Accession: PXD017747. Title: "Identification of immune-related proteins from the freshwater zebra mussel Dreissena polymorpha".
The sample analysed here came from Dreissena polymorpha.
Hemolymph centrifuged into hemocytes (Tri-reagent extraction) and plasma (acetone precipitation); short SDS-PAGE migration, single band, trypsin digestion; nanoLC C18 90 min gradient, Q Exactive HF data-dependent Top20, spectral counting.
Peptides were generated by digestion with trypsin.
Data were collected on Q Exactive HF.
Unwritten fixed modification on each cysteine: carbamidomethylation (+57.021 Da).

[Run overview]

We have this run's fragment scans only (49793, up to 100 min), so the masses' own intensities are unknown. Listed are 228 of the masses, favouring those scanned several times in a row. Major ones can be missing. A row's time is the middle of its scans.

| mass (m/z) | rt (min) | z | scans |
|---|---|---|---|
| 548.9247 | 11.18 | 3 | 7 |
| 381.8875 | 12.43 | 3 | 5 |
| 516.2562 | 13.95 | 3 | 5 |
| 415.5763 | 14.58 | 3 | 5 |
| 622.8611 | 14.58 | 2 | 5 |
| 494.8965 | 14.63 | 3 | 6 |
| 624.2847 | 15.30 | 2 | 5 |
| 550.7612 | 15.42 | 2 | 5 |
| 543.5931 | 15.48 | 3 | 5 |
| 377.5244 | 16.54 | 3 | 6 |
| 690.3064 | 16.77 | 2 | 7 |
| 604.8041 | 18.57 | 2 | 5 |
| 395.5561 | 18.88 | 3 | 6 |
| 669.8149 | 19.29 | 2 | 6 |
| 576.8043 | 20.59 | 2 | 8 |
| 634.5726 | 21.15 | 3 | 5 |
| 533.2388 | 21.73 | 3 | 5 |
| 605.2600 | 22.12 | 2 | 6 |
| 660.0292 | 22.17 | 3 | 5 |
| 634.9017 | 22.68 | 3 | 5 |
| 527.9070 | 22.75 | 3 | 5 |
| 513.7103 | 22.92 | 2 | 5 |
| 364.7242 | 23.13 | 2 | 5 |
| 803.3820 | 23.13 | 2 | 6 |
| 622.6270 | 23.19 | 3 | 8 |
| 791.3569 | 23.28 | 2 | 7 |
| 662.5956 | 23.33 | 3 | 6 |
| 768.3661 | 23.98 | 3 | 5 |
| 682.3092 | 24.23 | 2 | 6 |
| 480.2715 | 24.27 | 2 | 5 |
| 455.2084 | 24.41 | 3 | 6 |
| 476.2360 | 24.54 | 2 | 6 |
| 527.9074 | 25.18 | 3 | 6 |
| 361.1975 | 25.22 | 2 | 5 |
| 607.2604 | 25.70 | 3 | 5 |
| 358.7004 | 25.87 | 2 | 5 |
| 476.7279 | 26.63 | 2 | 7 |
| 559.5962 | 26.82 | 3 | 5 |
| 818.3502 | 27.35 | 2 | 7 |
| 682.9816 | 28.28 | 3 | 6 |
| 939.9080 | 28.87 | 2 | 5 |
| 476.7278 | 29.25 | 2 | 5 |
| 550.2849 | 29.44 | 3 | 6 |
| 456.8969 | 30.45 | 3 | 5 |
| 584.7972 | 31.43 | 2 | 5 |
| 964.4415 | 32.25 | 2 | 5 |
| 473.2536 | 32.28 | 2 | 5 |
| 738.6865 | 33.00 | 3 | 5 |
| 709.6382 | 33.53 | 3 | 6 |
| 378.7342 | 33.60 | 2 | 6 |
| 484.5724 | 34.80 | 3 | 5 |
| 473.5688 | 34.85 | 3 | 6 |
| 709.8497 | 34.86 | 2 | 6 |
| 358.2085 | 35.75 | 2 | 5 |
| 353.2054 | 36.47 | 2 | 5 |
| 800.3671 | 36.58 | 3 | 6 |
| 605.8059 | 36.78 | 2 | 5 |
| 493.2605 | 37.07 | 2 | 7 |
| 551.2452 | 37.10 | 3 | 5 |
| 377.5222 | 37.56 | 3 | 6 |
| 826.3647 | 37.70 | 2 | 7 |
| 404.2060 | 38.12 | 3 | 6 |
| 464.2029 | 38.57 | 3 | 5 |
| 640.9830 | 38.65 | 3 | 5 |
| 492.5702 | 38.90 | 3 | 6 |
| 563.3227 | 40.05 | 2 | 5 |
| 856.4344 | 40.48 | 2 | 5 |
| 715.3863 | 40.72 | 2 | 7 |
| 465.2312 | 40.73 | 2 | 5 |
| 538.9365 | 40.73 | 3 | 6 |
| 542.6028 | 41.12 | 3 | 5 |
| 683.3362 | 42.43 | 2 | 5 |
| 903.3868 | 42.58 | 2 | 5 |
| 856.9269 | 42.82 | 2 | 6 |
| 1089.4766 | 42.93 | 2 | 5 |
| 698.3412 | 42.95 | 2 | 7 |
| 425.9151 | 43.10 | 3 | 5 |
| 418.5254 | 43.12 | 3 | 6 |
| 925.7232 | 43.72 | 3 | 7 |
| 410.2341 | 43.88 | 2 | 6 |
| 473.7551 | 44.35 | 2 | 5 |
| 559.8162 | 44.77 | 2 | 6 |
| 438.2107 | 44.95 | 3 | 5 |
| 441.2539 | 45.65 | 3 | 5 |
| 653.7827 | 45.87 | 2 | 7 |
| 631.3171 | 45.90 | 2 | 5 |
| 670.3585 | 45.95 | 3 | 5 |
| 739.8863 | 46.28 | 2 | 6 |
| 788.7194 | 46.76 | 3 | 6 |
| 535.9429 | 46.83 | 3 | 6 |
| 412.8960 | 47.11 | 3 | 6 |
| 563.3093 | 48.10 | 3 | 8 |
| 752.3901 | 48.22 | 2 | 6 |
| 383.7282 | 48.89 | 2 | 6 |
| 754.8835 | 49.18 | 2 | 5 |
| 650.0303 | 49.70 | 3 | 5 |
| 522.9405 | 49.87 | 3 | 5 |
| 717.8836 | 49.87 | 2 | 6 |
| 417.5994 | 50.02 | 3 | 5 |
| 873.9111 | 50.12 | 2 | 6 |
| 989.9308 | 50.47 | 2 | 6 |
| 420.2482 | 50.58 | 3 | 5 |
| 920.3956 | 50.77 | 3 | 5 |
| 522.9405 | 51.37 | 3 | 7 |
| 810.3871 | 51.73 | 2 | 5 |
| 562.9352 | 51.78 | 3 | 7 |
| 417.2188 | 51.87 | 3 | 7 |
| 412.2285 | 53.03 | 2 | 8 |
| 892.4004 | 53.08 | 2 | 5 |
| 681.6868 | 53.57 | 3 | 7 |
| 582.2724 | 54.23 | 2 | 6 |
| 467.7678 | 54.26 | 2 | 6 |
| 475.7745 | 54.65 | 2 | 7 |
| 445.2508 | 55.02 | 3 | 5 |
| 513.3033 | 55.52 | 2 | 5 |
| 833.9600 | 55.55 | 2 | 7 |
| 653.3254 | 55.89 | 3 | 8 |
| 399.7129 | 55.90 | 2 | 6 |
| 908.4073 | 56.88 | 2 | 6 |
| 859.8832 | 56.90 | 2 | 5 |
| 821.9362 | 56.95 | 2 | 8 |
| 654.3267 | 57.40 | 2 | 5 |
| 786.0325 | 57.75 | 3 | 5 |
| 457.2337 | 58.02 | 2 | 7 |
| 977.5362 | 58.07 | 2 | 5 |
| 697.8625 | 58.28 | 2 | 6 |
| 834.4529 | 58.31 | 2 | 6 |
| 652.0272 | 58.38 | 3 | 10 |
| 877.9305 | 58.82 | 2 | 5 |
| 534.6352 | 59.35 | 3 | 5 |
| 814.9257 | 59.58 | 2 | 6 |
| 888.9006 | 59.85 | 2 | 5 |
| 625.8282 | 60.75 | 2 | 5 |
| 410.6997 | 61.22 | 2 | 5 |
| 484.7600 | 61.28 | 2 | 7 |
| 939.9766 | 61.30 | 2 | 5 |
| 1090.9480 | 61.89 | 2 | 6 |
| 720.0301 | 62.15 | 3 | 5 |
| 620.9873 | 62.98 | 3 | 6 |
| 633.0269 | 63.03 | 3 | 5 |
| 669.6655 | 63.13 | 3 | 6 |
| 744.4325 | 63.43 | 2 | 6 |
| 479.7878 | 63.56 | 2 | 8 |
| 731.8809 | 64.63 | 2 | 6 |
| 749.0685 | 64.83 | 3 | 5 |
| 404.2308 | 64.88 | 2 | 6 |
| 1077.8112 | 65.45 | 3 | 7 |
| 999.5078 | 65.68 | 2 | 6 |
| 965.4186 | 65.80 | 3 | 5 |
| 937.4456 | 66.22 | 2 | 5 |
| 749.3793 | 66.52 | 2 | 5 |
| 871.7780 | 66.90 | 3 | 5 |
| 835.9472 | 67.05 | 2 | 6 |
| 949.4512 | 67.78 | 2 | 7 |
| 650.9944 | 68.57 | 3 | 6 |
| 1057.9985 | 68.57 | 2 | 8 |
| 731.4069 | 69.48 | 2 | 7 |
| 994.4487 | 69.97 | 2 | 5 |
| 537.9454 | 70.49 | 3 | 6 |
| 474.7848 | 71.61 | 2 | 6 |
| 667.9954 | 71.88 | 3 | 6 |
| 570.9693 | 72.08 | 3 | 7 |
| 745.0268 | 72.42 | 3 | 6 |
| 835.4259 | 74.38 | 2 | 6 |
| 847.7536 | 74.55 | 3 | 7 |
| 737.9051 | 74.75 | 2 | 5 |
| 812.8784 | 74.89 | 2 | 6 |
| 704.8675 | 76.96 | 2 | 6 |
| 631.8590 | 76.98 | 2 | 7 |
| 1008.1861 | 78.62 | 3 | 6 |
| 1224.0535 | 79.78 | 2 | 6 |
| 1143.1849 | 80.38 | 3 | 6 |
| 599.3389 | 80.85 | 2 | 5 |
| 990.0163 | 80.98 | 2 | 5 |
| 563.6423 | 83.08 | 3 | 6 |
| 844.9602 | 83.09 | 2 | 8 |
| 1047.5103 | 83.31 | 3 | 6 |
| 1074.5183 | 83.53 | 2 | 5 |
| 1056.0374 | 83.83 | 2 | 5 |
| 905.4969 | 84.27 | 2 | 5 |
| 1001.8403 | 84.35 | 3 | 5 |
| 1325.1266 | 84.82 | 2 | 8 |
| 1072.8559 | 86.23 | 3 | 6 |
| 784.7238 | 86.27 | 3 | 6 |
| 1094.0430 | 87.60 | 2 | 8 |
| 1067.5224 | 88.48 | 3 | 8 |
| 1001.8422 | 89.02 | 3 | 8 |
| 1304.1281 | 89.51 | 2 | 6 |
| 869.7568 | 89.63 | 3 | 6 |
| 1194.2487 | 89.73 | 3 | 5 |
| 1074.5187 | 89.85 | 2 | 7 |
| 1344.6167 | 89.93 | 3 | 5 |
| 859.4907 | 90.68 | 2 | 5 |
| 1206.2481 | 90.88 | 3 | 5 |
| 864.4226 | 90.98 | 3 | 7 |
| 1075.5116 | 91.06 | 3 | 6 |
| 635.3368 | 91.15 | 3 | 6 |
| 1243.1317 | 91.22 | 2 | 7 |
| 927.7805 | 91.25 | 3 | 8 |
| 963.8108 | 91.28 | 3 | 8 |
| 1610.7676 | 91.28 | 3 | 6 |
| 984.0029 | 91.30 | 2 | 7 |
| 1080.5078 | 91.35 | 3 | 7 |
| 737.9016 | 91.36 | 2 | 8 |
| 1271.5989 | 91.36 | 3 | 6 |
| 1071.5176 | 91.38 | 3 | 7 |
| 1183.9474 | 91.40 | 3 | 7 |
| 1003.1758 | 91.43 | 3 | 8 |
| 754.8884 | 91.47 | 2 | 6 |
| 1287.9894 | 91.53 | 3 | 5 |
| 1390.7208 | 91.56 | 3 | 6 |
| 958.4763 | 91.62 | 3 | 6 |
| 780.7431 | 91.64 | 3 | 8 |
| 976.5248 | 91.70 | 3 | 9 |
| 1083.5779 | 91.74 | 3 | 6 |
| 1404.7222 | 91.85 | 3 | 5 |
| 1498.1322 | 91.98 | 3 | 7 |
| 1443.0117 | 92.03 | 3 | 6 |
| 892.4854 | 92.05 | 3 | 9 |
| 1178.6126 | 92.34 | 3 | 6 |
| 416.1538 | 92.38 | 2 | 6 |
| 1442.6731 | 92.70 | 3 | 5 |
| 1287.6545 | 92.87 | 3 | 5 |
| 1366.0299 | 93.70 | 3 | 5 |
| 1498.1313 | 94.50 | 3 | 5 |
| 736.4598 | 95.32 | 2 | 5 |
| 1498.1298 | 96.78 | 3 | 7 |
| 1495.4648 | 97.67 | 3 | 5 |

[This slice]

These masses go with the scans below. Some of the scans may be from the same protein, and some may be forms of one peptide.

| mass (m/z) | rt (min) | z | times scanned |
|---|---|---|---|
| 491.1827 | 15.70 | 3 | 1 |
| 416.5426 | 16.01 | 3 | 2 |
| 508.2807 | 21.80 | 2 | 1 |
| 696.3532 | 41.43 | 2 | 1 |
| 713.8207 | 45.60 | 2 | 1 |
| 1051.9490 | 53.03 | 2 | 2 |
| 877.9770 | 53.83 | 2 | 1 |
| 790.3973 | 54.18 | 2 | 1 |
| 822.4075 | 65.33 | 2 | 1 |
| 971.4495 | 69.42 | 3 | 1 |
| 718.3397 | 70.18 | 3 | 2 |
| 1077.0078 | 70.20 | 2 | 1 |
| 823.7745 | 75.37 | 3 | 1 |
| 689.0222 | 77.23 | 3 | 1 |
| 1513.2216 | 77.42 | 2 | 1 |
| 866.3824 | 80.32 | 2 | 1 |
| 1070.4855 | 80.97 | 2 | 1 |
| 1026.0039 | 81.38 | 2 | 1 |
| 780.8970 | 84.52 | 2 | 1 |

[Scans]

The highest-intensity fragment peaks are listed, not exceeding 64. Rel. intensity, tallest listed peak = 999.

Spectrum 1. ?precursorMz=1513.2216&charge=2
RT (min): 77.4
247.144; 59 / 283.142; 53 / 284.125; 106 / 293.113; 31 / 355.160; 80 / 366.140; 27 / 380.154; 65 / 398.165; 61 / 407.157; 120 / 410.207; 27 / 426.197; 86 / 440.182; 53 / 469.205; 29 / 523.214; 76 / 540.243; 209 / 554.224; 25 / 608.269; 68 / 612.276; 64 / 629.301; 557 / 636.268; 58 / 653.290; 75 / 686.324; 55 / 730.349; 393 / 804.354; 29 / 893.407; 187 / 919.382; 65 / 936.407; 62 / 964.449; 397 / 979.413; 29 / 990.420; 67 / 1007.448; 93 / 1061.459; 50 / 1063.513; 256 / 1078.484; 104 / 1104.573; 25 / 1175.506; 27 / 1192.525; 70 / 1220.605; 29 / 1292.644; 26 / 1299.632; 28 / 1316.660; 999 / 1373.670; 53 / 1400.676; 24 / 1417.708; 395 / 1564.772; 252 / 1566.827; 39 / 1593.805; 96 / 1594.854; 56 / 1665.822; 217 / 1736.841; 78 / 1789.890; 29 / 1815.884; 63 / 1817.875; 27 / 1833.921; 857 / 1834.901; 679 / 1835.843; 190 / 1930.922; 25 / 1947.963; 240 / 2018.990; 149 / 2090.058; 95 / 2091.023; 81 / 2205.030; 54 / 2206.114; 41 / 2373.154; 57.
Peptide call: VFYENPADAANPATFTPGVVAYTPNNER
Chance of being right: 99%
Source protein: Carboxypeptidase regulatory-like domain-containing protein (DPMN_005284, A0A9D4MSY7)
Assignments: 247.144 (b2), 283.142 (internal-NPA), 284.125 (internal-PAD), 293.113 (internal-YE), 355.160 (internal-PADA), 398.165 (internal-NPAD), 407.157 (internal-YEN), 410.207 (b3), 426.197 (internal-PADAA), 440.182 (internal-FYE), 540.243 (internal-PADAAN), 554.224 (internal-FYEN), 612.276 (y5-NH3), 629.301 (y5), 636.268 (b5-NH3), 653.290 (b5), 730.349 (y6), 804.354 (b7-NH3), 893.407 (y7), 919.382 (b8-NH3), 936.407 (b8), 964.449 (y8), 990.420 (b9-NH3), 1007.448 (b9), 1061.459 (b10-NH3), 1063.513 (y9), 1078.484 (b10), 1175.506 (b11-NH3), 1192.525 (b11), 1299.632 (y12-NH3), 1316.660 (y12), 1400.676 (y13-NH3), 1417.708 (y13), 1564.772 (y14), 1665.822 (y15), 1736.841 (y16), 1815.884 (y17-H2O), 1833.921 (y17), 1930.922 (y18-NH3), 1947.963 (y18), 2018.990 (y19), 2373.154 (y23)

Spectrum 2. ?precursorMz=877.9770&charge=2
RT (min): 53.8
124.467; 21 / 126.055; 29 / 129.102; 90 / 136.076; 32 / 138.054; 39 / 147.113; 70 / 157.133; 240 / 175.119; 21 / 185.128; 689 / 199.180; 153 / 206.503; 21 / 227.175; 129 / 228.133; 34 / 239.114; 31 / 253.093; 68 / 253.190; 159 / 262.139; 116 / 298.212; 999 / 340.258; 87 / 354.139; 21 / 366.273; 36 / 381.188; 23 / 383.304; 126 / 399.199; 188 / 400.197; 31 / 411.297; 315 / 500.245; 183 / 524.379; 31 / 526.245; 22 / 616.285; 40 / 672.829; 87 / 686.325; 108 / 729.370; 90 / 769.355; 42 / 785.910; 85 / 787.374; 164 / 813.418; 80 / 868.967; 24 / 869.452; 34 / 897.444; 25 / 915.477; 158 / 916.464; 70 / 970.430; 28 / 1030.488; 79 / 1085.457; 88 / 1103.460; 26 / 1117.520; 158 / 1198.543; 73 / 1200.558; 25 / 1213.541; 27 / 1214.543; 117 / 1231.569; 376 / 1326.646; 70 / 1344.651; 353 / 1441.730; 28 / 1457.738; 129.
Peptide call: unknown

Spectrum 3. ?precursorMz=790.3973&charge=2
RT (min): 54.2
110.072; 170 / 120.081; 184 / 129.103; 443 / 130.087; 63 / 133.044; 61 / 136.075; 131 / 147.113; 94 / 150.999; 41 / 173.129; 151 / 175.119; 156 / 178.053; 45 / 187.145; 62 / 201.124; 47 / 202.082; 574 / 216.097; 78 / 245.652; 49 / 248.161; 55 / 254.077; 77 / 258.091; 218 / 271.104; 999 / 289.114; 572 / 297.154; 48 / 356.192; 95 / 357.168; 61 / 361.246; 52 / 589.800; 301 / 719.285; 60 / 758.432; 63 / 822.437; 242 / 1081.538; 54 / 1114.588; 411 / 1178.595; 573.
Peptide call: unassigned

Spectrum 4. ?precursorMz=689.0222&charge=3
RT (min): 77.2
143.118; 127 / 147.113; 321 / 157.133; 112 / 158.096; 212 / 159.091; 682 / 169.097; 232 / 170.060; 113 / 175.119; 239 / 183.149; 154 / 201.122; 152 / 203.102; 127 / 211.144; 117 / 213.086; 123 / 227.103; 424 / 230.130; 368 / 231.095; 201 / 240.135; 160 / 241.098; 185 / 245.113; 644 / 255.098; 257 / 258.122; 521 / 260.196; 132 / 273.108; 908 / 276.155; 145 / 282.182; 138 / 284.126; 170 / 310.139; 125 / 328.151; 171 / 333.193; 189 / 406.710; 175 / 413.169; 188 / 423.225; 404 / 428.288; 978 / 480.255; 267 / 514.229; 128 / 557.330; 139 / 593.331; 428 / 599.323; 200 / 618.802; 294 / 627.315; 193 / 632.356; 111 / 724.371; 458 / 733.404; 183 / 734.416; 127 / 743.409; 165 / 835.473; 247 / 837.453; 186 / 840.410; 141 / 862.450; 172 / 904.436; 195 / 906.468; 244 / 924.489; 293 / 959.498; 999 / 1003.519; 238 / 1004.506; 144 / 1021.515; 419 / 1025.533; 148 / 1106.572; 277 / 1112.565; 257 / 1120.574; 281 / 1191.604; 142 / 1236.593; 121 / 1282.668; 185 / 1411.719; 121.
Peptide call: IPADEKEGLSTSLMGIFEK
Chance of being right: 99%
Source protein: Rab GDP dissociation inhibitor (DPMN_121140, A0A9D4GSZ6)
Assignments: 147.113 (y1), 183.149 (a2), 211.144 (b2), 276.155 (y2), 282.182 (b3), 284.126 (internal-PAD), 413.169 (internal-PADE), 423.225 (y3), 593.331 (y5), 724.371 (y6), 837.453 (y7), 840.410 (b8), 906.468 (y8-H2O), 924.489 (y8), 1025.533 (y9), 1112.565 (y10), 1282.668 (y12), 1411.719 (y13)

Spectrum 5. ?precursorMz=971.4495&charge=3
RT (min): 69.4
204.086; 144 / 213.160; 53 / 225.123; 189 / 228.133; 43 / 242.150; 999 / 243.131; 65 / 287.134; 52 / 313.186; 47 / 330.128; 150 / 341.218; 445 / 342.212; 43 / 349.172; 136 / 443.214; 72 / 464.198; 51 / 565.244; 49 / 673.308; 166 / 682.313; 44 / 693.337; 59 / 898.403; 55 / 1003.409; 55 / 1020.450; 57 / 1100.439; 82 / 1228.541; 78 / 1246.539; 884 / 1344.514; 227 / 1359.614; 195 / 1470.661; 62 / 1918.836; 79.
Peptide call: unknown

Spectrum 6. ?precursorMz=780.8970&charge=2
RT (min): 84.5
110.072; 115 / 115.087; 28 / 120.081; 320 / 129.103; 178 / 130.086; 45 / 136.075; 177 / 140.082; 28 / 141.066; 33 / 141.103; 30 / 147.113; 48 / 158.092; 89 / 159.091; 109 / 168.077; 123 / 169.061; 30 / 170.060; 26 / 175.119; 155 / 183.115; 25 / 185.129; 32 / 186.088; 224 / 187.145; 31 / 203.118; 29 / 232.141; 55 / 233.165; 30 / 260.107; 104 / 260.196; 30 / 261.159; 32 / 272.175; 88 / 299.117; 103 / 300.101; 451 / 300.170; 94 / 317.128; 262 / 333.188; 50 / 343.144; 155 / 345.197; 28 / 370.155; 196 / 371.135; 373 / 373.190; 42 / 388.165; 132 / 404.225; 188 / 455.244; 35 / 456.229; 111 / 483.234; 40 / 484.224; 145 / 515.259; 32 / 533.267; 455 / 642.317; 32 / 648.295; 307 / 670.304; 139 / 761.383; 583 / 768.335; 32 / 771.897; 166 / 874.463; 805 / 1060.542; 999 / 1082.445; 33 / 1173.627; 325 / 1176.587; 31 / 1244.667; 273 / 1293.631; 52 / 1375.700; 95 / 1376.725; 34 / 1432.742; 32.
Peptide call: QGMALWLLDEATGR
Chance of being right: 99%
Source protein: Carboxypeptidase regulatory-like domain-containing protein (DPMN_005284, A0A9D4MSY7)
Assignments: 158.092 (a2), 159.091 (imm W), 168.077 (b2-H2O), 169.061 (b2-NH3), 175.119 (y1), 185.129 (internal-AL), 186.088 (b2), 232.141 (y2), 260.107 (internal-GMA), 272.175 (internal-LW-CO), 299.117 (b3-H2O), 300.101 (b3-NH3), 300.170 (internal-LW), 317.128 (b3), 333.188 (y3), 370.155 (b4-H2O), 371.135 (b4-NH3), 373.190 (internal-GMAL), 388.165 (b4), 404.225 (y4), 483.234 (b5-H2O), 484.224 (b5-NH3), 515.259 (y5-H2O), 533.267 (y5), 648.295 (y6), 670.304 (b6-NH3), 761.383 (y7), 771.897 (precursor-H2O^2+), 874.463 (y8), 1060.542 (y9), 1173.627 (y10), 1244.667 (y11), 1375.700 (y12)

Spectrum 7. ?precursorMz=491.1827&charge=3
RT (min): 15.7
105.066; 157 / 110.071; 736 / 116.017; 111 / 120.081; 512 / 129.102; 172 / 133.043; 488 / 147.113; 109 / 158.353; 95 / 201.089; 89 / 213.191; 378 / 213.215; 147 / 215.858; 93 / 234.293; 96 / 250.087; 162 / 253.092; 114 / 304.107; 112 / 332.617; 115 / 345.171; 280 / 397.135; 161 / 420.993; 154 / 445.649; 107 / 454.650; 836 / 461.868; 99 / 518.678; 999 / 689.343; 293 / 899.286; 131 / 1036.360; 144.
Peptide call: HDCGHGEDAGVSCA
Chance of being right: 99%
Source protein: Uncharacterized protein (DPMN_048165, A0A9D4DAQ7)
Assignments: 110.071 (imm H), 133.043 (imm C(cam)), 250.087 (y2), 253.092 (b2), 304.107 (b5^2+), 332.617 (b6^2+), 397.135 (b7^2+), 445.649 (b8-H2O^2+), 454.650 (b8^2+), 518.678 (b10^2+), 1036.360 (b10)

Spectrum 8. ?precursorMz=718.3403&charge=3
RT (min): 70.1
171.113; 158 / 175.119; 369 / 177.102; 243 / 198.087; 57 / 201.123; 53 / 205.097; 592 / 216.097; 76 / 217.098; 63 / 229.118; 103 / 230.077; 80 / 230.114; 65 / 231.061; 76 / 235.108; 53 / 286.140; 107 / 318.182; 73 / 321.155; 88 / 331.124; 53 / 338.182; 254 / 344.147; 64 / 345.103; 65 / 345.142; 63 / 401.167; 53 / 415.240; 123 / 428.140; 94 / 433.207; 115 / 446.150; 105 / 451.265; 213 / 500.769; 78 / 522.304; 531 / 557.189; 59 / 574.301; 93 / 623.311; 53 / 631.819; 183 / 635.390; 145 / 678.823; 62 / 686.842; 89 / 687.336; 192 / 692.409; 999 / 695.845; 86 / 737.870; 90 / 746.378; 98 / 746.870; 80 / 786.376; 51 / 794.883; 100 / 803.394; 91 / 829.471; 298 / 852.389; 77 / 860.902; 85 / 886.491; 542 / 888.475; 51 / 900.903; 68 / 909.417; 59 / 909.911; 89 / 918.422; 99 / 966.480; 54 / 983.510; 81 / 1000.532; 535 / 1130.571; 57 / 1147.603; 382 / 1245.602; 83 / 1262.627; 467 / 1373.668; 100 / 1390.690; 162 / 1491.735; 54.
Peptide call: FGLDDNTQDFNGHGIALYR
Chance of being right: 99%
Source protein: Rab GDP dissociation inhibitor (DPMN_121140, A0A9D4GSZ6)
Assignments: 171.113 (internal-GL), 175.119 (y1), 177.102 (a2), 198.087 (internal-NT-H2O), 201.123 (internal-LD-CO), 205.097 (b2), 216.097 (internal-NT), 229.118 (internal-LD), 230.077 (internal-DN), 230.114 (internal-TQ), 231.061 (internal-DD), 286.140 (internal-GLD), 318.182 (b3), 321.155 (y2-NH3), 331.124 (internal-DNT), 338.182 (y2), 344.147 (internal-LDD), 345.103 (internal-DDN), 345.142 (internal-TQD), 401.167 (internal-GLDD), 415.240 (y7^2+), 433.207 (b4), 446.150 (internal-DDNT), 451.265 (y3), 500.769 (y9^2+), 522.304 (y4), 574.301 (y10^2+), 623.311 (y11-NH3^2+), 631.819 (y11^2+), 635.390 (y5), 686.842 (y12-H2O^2+), 687.336 (y12-NH3^2+), 692.409 (y6), 695.845 (y12^2+), 746.378 (y13^2+), 794.883 (y14-NH3^2+), 803.394 (y14^2+), 829.471 (y7), 852.389 (y15-NH3^2+), 860.902 (y15^2+), 886.491 (y8), 909.417 (y16-H2O^2+), 909.911 (y16-NH3^2+), 918.422 (y16^2+), 983.510 (y9-NH3), 1000.532 (y9), 1130.571 (y10-NH3), 1147.603 (y10), 1245.602 (y11-NH3), 1262.627 (y11), 1373.668 (y12-NH3), 1390.690 (y12), 1491.735 (y13)

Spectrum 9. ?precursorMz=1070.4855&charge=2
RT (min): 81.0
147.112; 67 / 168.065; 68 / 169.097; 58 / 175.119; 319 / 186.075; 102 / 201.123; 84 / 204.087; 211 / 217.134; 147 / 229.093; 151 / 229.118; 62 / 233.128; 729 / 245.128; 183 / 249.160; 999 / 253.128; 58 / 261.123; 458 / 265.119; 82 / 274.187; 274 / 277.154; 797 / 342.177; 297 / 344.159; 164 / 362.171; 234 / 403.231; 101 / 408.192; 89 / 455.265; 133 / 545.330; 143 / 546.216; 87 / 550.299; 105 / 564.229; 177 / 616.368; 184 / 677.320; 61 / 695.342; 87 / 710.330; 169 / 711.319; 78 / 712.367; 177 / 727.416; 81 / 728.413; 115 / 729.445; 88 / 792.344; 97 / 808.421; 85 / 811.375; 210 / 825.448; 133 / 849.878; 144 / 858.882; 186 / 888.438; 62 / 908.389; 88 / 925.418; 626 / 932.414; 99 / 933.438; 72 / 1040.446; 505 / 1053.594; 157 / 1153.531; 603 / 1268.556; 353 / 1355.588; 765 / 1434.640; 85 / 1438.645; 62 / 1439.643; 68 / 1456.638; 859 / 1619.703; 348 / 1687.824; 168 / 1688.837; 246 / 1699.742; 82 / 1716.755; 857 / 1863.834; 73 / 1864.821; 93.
Peptide call: LYFPYTSDLDNTCFEVR
Chance of being right: 99%
Source protein: Carboxypeptidase regulatory-like domain-containing protein (DPMN_005284, A0A9D4MSY7)
Assignments: 175.119 (y1), 201.123 (internal-DL-CO), 217.134 (internal-FP-CO), 229.118 (internal-DL), 233.128 (internal-PY-CO), 245.128 (internal-FP), 249.160 (a2), 261.123 (internal-PY), 265.119 (internal-YT), 274.187 (y2), 277.154 (b2), 344.159 (internal-PYT-H2O), 362.171 (internal-PYT), 403.231 (y3), 408.192 (internal-YFP), 550.299 (y4), 564.229 (internal-PYTSD), 710.330 (y5), 811.375 (y6), 849.878 (y14-H2O^2+), 858.882 (y14^2+), 908.389 (y7-NH3), 925.418 (y7), 932.414 (y15^2+), 1040.446 (y8), 1153.531 (y9), 1268.556 (y10), 1355.588 (y11), 1456.638 (y12), 1619.703 (y13), 1699.742 (y14-NH3), 1716.755 (y14), 1863.834 (y15)

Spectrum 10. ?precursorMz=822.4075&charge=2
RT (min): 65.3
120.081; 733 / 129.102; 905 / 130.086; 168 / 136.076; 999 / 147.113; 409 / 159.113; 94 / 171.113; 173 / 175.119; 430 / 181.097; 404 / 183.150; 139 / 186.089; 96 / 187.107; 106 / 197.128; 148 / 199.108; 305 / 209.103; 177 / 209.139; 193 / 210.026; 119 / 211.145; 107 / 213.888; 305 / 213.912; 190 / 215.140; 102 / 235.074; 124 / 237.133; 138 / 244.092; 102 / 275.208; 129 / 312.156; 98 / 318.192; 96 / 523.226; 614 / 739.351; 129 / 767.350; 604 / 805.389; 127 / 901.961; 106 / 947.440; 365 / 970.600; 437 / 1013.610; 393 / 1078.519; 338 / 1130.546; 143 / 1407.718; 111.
Peptide call: unidentified

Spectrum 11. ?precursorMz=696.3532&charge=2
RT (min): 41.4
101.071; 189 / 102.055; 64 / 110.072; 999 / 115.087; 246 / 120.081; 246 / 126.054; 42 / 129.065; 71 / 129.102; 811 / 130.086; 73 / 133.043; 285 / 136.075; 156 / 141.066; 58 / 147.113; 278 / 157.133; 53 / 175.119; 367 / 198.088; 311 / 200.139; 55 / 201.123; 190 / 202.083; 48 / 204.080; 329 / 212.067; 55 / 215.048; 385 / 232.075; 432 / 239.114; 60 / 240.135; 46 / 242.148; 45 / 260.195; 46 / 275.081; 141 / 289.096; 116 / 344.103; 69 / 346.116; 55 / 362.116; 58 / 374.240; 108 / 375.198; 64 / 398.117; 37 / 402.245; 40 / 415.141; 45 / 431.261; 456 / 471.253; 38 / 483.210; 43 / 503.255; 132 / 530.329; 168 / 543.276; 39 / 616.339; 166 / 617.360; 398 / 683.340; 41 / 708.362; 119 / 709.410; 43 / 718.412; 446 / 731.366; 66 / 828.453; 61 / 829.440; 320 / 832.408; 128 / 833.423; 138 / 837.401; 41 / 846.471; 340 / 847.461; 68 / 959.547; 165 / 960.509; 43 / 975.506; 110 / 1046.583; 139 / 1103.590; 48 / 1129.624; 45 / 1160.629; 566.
Peptide call: ACGGSIQTSVGNLK
Chance of being right: 99%
Source protein: T-complex protein 1 subunit eta (DPMN_098689, A0A9D4R5W8)
Assignments: 101.071 (imm Q), 129.102 (y1-H2O), 130.086 (y1-NH3), 133.043 (imm C(cam)), 147.113 (y1), 201.123 (internal-SI), 202.083 (internal-GGS), 204.080 (a2), 232.075 (b2), 242.148 (internal-IQ), 260.195 (y2), 275.081 (internal-CGG), 289.096 (b3), 346.116 (b4), 362.116 (internal-CGGS), 374.240 (y3), 415.141 (b5-H2O), 431.261 (y4), 530.329 (y5), 617.360 (y6), 718.412 (y7), 828.453 (y8-H2O), 829.440 (y8-NH3), 846.471 (y8), 959.547 (y9), 1046.583 (y10), 1160.629 (y12)
Probably mixed in: KATMQFEQCQTDLQAER/3 at m/z 695.32, with 175.119 (y1), 200.139 (b2), 375.198 (y3), 503.255 (y4), 616.339 (y5), 731.366 (y6)

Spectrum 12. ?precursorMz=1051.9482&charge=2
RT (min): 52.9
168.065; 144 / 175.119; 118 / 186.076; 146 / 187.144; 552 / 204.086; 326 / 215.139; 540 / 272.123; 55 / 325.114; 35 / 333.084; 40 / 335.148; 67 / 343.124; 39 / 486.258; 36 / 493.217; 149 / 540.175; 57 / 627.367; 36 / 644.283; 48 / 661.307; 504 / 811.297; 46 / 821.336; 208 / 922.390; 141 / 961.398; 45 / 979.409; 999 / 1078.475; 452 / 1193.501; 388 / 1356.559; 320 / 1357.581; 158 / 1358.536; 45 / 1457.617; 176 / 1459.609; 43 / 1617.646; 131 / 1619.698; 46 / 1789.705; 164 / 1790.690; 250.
Peptide call: TLVGDCTYDVGTCPAGTCR
Chance of being right: 99%
Source protein: Carboxypeptidase regulatory-like domain-containing protein (DPMN_005284, A0A9D4MSY7)
Assignments: 175.119 (y1), 187.144 (a2), 215.139 (b2), 272.123 (internal-VGD), 333.084 (internal-GDC), 335.148 (y2), 486.258 (b5), 493.217 (y4), 540.175 (internal-DCTY), 644.283 (y6-NH3), 661.307 (y6), 821.336 (y7), 922.390 (y8), 961.398 (y9-H2O), 979.409 (y9), 1078.475 (y10), 1193.501 (y11), 1356.559 (y12), 1457.617 (y13), 1617.646 (y14), 1789.705 (y16)

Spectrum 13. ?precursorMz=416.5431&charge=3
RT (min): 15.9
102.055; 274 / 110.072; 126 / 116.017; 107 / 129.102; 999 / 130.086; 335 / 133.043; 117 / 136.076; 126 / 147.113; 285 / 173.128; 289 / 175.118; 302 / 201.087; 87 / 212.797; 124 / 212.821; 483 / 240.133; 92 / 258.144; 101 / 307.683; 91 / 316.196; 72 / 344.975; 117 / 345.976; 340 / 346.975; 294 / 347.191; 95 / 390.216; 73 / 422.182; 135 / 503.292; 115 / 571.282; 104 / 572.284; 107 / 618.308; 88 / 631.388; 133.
Peptide call: no peptide assigned

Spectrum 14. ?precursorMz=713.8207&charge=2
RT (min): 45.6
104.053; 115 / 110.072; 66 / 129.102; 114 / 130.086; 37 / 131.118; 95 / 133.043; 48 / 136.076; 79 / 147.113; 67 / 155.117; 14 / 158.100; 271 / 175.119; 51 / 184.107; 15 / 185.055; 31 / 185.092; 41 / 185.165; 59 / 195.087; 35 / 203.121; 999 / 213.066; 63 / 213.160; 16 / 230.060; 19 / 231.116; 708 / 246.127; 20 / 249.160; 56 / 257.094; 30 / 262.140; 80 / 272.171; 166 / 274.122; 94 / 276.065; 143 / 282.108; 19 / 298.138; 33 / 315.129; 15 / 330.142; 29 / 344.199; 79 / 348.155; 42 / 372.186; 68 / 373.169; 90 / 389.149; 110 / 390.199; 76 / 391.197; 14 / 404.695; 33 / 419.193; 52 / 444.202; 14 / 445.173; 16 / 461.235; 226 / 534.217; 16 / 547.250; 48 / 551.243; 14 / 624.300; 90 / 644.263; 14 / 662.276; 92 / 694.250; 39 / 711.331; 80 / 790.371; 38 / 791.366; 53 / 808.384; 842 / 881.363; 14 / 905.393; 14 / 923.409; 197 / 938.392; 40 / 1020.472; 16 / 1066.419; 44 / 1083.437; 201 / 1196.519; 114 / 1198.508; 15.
Peptide call: MVICDPSYAQDK
Chance of being right: 99%
Source protein: Rab GDP dissociation inhibitor (DPMN_121140, A0A9D4GSZ6)
Assignments: 104.053 (imm M), 129.102 (y1-H2O), 130.086 (y1-NH3), 133.043 (imm C(cam)), 136.076 (imm Y), 147.113 (y1), 185.092 (internal-PS), 185.165 (internal-VI-CO), 203.121 (a2), 213.160 (internal-VI), 231.116 (b2), 246.127 (internal-IC-CO), 262.140 (y2), 274.122 (internal-IC), 276.065 (internal-CD), 315.129 (internal-AQD), 330.142 (internal-PSY-H2O), 344.199 (b3), 348.155 (internal-PSY), 372.186 (y3-H2O), 373.169 (y3-NH3), 389.149 (internal-ICD), 390.199 (y3), 404.695 (y7^2+), 419.193 (internal-PSYA), 461.235 (y4), 547.250 (internal-PSYAQ), 624.300 (y5), 662.276 (internal-PSYAQD), 711.331 (y6), 790.371 (y7-H2O), 808.384 (y7), 905.393 (y8-H2O), 923.409 (y8), 1066.419 (y9-NH3), 1083.437 (y9), 1196.519 (y10)

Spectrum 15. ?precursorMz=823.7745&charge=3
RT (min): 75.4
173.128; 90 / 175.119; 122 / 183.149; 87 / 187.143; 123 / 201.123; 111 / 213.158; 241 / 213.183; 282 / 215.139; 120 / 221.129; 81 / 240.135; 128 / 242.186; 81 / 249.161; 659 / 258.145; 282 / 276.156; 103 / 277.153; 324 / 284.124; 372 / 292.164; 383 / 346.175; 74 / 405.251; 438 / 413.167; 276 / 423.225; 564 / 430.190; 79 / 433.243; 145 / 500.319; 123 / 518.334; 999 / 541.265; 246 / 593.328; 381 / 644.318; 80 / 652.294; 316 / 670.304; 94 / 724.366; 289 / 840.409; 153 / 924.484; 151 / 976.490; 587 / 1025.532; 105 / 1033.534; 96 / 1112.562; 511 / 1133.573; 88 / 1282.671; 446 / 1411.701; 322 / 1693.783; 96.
Relative to scan 4, this peptide measures about 404.26 Da heavier. Recurring here: that scan's y3, y5, y6, y8, y9, y10, y12 and y13.
Peptide call: IYKIPADEKEGLSTSLMGIFEK
Chance of being right: 90%
Source protein: Rab GDP dissociation inhibitor (DPMN_121140, A0A9D4GSZ6)
Assignments: 173.128 (internal-LS-CO), 201.123 (internal-LS), 242.186 (internal-KI), 249.161 (a2), 258.145 (y2-H2O), 276.156 (y2), 277.153 (b2), 284.124 (internal-PAD), 292.164 (internal-YK), 405.251 (b3), 413.167 (internal-PADE), 423.225 (y3), 500.319 (b4-H2O), 518.334 (b4), 541.265 (internal-PADEK), 593.328 (y5), 670.304 (internal-PADEKE), 724.366 (y6), 924.484 (y8), 976.490 (y18^2+), 1025.532 (y9), 1112.562 (y10), 1282.671 (y12), 1411.701 (y13)

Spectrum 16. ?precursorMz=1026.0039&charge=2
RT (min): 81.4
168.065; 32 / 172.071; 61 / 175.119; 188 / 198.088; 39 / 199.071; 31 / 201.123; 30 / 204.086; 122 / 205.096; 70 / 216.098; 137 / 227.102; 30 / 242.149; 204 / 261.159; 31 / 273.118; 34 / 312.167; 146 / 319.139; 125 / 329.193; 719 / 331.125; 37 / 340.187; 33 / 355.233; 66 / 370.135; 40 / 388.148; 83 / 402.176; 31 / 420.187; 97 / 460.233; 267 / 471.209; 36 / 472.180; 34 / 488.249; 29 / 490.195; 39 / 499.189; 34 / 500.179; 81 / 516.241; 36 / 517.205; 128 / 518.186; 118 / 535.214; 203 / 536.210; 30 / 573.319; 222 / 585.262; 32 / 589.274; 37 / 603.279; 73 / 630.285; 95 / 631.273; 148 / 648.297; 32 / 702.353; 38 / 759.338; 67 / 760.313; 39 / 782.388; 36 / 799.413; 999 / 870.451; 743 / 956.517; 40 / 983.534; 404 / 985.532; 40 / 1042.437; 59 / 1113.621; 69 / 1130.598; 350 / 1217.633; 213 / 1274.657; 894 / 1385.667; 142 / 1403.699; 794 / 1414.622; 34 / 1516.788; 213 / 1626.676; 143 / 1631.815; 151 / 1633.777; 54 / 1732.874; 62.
Peptide call: FGNTDIEGSFIAPELMPGR
Chance of being right: 99%
Source protein: Carboxypeptidase regulatory-like domain-containing protein (DPMN_005284, A0A9D4MSY7)
Assignments: 172.071 (internal-GN), 175.119 (y1), 198.088 (internal-NT-H2O), 205.096 (b2), 216.098 (internal-NT), 227.102 (internal-PE), 261.159 (internal-FI), 273.118 (internal-GNT), 312.167 (y3-NH3), 319.139 (b3), 329.193 (y3), 331.125 (internal-NTD), 340.187 (internal-PEL), 388.148 (internal-GNTD), 402.176 (b4-H2O), 420.187 (b4), 460.233 (y4), 517.205 (b5-H2O), 518.186 (b5-NH3), 535.214 (b5), 573.319 (y5), 630.285 (b6-H2O), 631.273 (b6-NH3), 648.297 (b6), 702.353 (y6), 759.338 (b7-H2O), 760.313 (b7-NH3), 782.388 (y7-NH3), 799.413 (y7), 870.451 (y8), 983.534 (y9), 1130.598 (y10), 1217.633 (y11), 1274.657 (y12), 1403.699 (y13), 1516.788 (y14), 1631.815 (y15)

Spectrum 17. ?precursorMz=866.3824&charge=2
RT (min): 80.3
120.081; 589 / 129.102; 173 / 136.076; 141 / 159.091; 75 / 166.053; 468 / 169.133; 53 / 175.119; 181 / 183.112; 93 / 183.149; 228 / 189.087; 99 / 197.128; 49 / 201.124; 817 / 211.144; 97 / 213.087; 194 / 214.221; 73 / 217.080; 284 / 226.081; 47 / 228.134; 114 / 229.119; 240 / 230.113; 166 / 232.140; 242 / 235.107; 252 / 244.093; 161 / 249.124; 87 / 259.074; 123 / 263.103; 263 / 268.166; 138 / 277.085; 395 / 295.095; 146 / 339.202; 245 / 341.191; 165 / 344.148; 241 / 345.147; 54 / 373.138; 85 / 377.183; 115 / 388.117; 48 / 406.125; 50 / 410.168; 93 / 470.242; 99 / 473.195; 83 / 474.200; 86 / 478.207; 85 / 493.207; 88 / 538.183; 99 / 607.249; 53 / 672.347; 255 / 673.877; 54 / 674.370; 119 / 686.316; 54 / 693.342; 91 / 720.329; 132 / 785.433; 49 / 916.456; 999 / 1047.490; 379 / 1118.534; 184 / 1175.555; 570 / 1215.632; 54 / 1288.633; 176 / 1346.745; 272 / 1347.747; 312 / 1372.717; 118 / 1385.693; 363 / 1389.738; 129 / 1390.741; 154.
Peptide call: FDFTQVNLTQNEEM(+15.99)
Chance of being right: 90%
Source protein: Rab GDP dissociation inhibitor (DPMN_121140, A0A9D4GSZ6)
Assignments: 120.081 (imm F), 166.053 (y1), 235.107 (a2), 263.103 (b2), 277.085 (y2-H2O), 295.095 (y2), 377.183 (internal-FTQ), 406.125 (y3-H2O), 410.168 (b3), 473.195 (internal-TQNE), 493.207 (b4-H2O), 538.183 (y4), 720.329 (b6-H2O)

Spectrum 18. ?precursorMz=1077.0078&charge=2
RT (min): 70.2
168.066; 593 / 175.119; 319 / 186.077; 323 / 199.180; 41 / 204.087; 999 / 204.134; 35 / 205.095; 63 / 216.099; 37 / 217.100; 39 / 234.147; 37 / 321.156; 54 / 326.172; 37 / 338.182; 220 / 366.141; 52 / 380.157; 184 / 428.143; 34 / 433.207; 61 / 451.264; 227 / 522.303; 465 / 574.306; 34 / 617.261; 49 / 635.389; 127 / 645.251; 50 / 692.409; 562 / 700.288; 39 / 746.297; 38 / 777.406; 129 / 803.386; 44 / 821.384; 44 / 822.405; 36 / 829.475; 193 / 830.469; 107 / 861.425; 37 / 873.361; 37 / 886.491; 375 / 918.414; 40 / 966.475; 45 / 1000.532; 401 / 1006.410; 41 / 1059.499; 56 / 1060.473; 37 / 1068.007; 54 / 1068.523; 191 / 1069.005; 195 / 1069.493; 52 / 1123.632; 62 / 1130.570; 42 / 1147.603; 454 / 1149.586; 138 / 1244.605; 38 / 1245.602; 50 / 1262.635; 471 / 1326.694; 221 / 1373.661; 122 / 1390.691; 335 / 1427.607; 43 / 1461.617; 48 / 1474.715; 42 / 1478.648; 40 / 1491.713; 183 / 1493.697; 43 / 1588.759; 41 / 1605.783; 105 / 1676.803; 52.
Same neutral mass as scan 8, in a different charge state and at about the same time. The peaks in common include that scan's y9, y10, y10^2+, y11, y12, y13, y14^2+ and y16^2+.
Peptide call: FGLDDNTQDFNGHGIALYR
Chance of being right: 99%
Source protein: Rab GDP dissociation inhibitor (DPMN_121140, A0A9D4GSZ6)
Assignments: 175.119 (y1), 205.095 (b2), 216.099 (internal-NT), 321.156 (y2-NH3), 338.182 (y2), 433.207 (b4), 451.264 (y3), 522.303 (y4), 574.306 (y10^2+), 635.389 (y5), 645.251 (b6-NH3), 692.409 (y6), 746.297 (b7-NH3), 803.386 (y14^2+), 829.475 (y7), 873.361 (b8-H2O), 886.491 (y8), 918.414 (y16^2+), 1000.532 (y9), 1006.410 (b9), 1068.007 (precursor-H2O^2+), 1130.570 (y10-NH3), 1147.603 (y10), 1244.605 (y11-H2O), 1245.602 (y11-NH3), 1262.635 (y11), 1373.661 (y12-NH3), 1390.691 (y12), 1461.617 (b13), 1474.715 (y13-NH3), 1491.713 (y13), 1588.759 (y14-NH3), 1605.783 (y14)

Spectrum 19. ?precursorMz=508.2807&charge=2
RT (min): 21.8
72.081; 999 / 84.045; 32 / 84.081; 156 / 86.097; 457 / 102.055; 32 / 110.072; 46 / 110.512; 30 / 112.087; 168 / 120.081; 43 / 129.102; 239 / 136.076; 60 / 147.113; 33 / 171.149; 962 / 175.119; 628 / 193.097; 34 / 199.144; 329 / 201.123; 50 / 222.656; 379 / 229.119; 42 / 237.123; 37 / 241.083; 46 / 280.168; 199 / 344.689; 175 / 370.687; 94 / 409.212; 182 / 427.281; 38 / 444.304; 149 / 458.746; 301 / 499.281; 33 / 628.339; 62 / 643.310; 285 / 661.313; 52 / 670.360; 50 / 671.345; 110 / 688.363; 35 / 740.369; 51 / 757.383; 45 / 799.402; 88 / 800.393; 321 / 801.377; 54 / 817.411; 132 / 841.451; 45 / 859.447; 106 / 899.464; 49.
Peptide call: VVEEDLRR
Chance of being right: 95%
Source protein: T-complex protein 1 subunit eta (DPMN_098689, A0A9D4R5W8)
Assignments: 72.081 (imm V), 84.045 (imm E-H2O), 86.097 (imm L/I), 102.055 (imm E), 112.087 (imm R-NH3), 171.149 (a2), 175.119 (y1), 199.144 (b2), 201.123 (internal-VE-CO), 229.119 (internal-VE), 280.168 (y4^2+), 344.689 (y5^2+), 409.212 (y6^2+), 427.281 (y3-NH3), 444.304 (y3), 458.746 (y7^2+), 499.281 (precursor-H2O^2+), 670.360 (y5-H2O), 671.345 (y5-NH3), 688.363 (y5), 799.402 (y6-H2O), 800.393 (y6-NH3), 817.411 (y6), 841.451 (b7), 899.464 (y7-NH3)

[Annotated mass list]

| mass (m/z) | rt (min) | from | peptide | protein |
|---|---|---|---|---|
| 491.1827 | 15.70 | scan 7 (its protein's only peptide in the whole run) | HDCGHGEDAGVSCA | Uncharacterized protein (A0A9D4DAQ7) (rests on one peptide) |
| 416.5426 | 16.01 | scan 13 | not assigned | - |
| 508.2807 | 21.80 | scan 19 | VVEEDLRR | T-complex protein 1 subunit eta (A0A9D4R5W8) |
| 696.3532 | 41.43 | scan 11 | ACGGSIQTSVGNLK | T-complex protein 1 subunit eta (A0A9D4R5W8) |
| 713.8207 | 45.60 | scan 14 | MVICDPSYAQDK | Rab GDP dissociation inhibitor (A0A9D4GSZ6) |
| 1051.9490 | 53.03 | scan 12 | TLVGDCTYDVGTCPAGTCR | Carboxypeptidase regulatory-like domain-containing protein (A0A9D4MSY7) |
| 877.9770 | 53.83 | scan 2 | not assigned | - |
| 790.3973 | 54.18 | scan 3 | not assigned | - |
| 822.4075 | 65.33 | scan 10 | not assigned | - |
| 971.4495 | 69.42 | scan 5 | not assigned | - |
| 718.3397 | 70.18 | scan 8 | FGLDDNTQDFNGHGIALYR | Rab GDP dissociation inhibitor (A0A9D4GSZ6) |
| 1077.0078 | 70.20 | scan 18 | FGLDDNTQDFNGHGIALYR | Rab GDP dissociation inhibitor (A0A9D4GSZ6) |
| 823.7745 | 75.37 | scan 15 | IYKIPADEKEGLSTSLMGIFEK | Rab GDP dissociation inhibitor (A0A9D4GSZ6) |
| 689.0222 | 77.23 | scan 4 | IPADEKEGLSTSLMGIFEK | Rab GDP dissociation inhibitor (A0A9D4GSZ6) |
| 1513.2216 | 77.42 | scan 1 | VFYENPADAANPATFTPGVVAYTPNNER | Carboxypeptidase regulatory-like domain-containing protein (A0A9D4MSY7) |
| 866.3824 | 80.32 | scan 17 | FDFTQVNLTQNEEM(+15.99) | Rab GDP dissociation inhibitor (A0A9D4GSZ6) |
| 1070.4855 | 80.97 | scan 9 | LYFPYTSDLDNTCFEVR | Carboxypeptidase regulatory-like domain-containing protein (A0A9D4MSY7) |
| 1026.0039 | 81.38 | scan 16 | FGNTDIEGSFIAPELMPGR | Carboxypeptidase regulatory-like domain-containing protein (A0A9D4MSY7) |
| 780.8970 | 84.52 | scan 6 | QGMALWLLDEATGR | Carboxypeptidase regulatory-like domain-containing protein (A0A9D4MSY7) |

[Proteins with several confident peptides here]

- Scans 1, 6, 9, 12 and 16: 5 peptides of Carboxypeptidase regulatory-like domain-containing protein (DPMN_005284, A0A9D4MSY7). These scans cover residues 113-131, 367-380, 429-456, 459-475 and 706-724 of its 764 residues.
- Scans 4, 8, 14, 15, 17 and 18: 5 peptides of Rab GDP dissociation inhibitor (DPMN_121140, A0A9D4GSZ6). These scans cover residues 116-137, 175-193, 280-291 and 430-443 of its 443 residues.
- Scans 11 and 19: 2 peptides of T-complex protein 1 subunit eta (DPMN_098689, A0A9D4R5W8). These scans cover residues 7-14 and 18-31 of its 50 residues.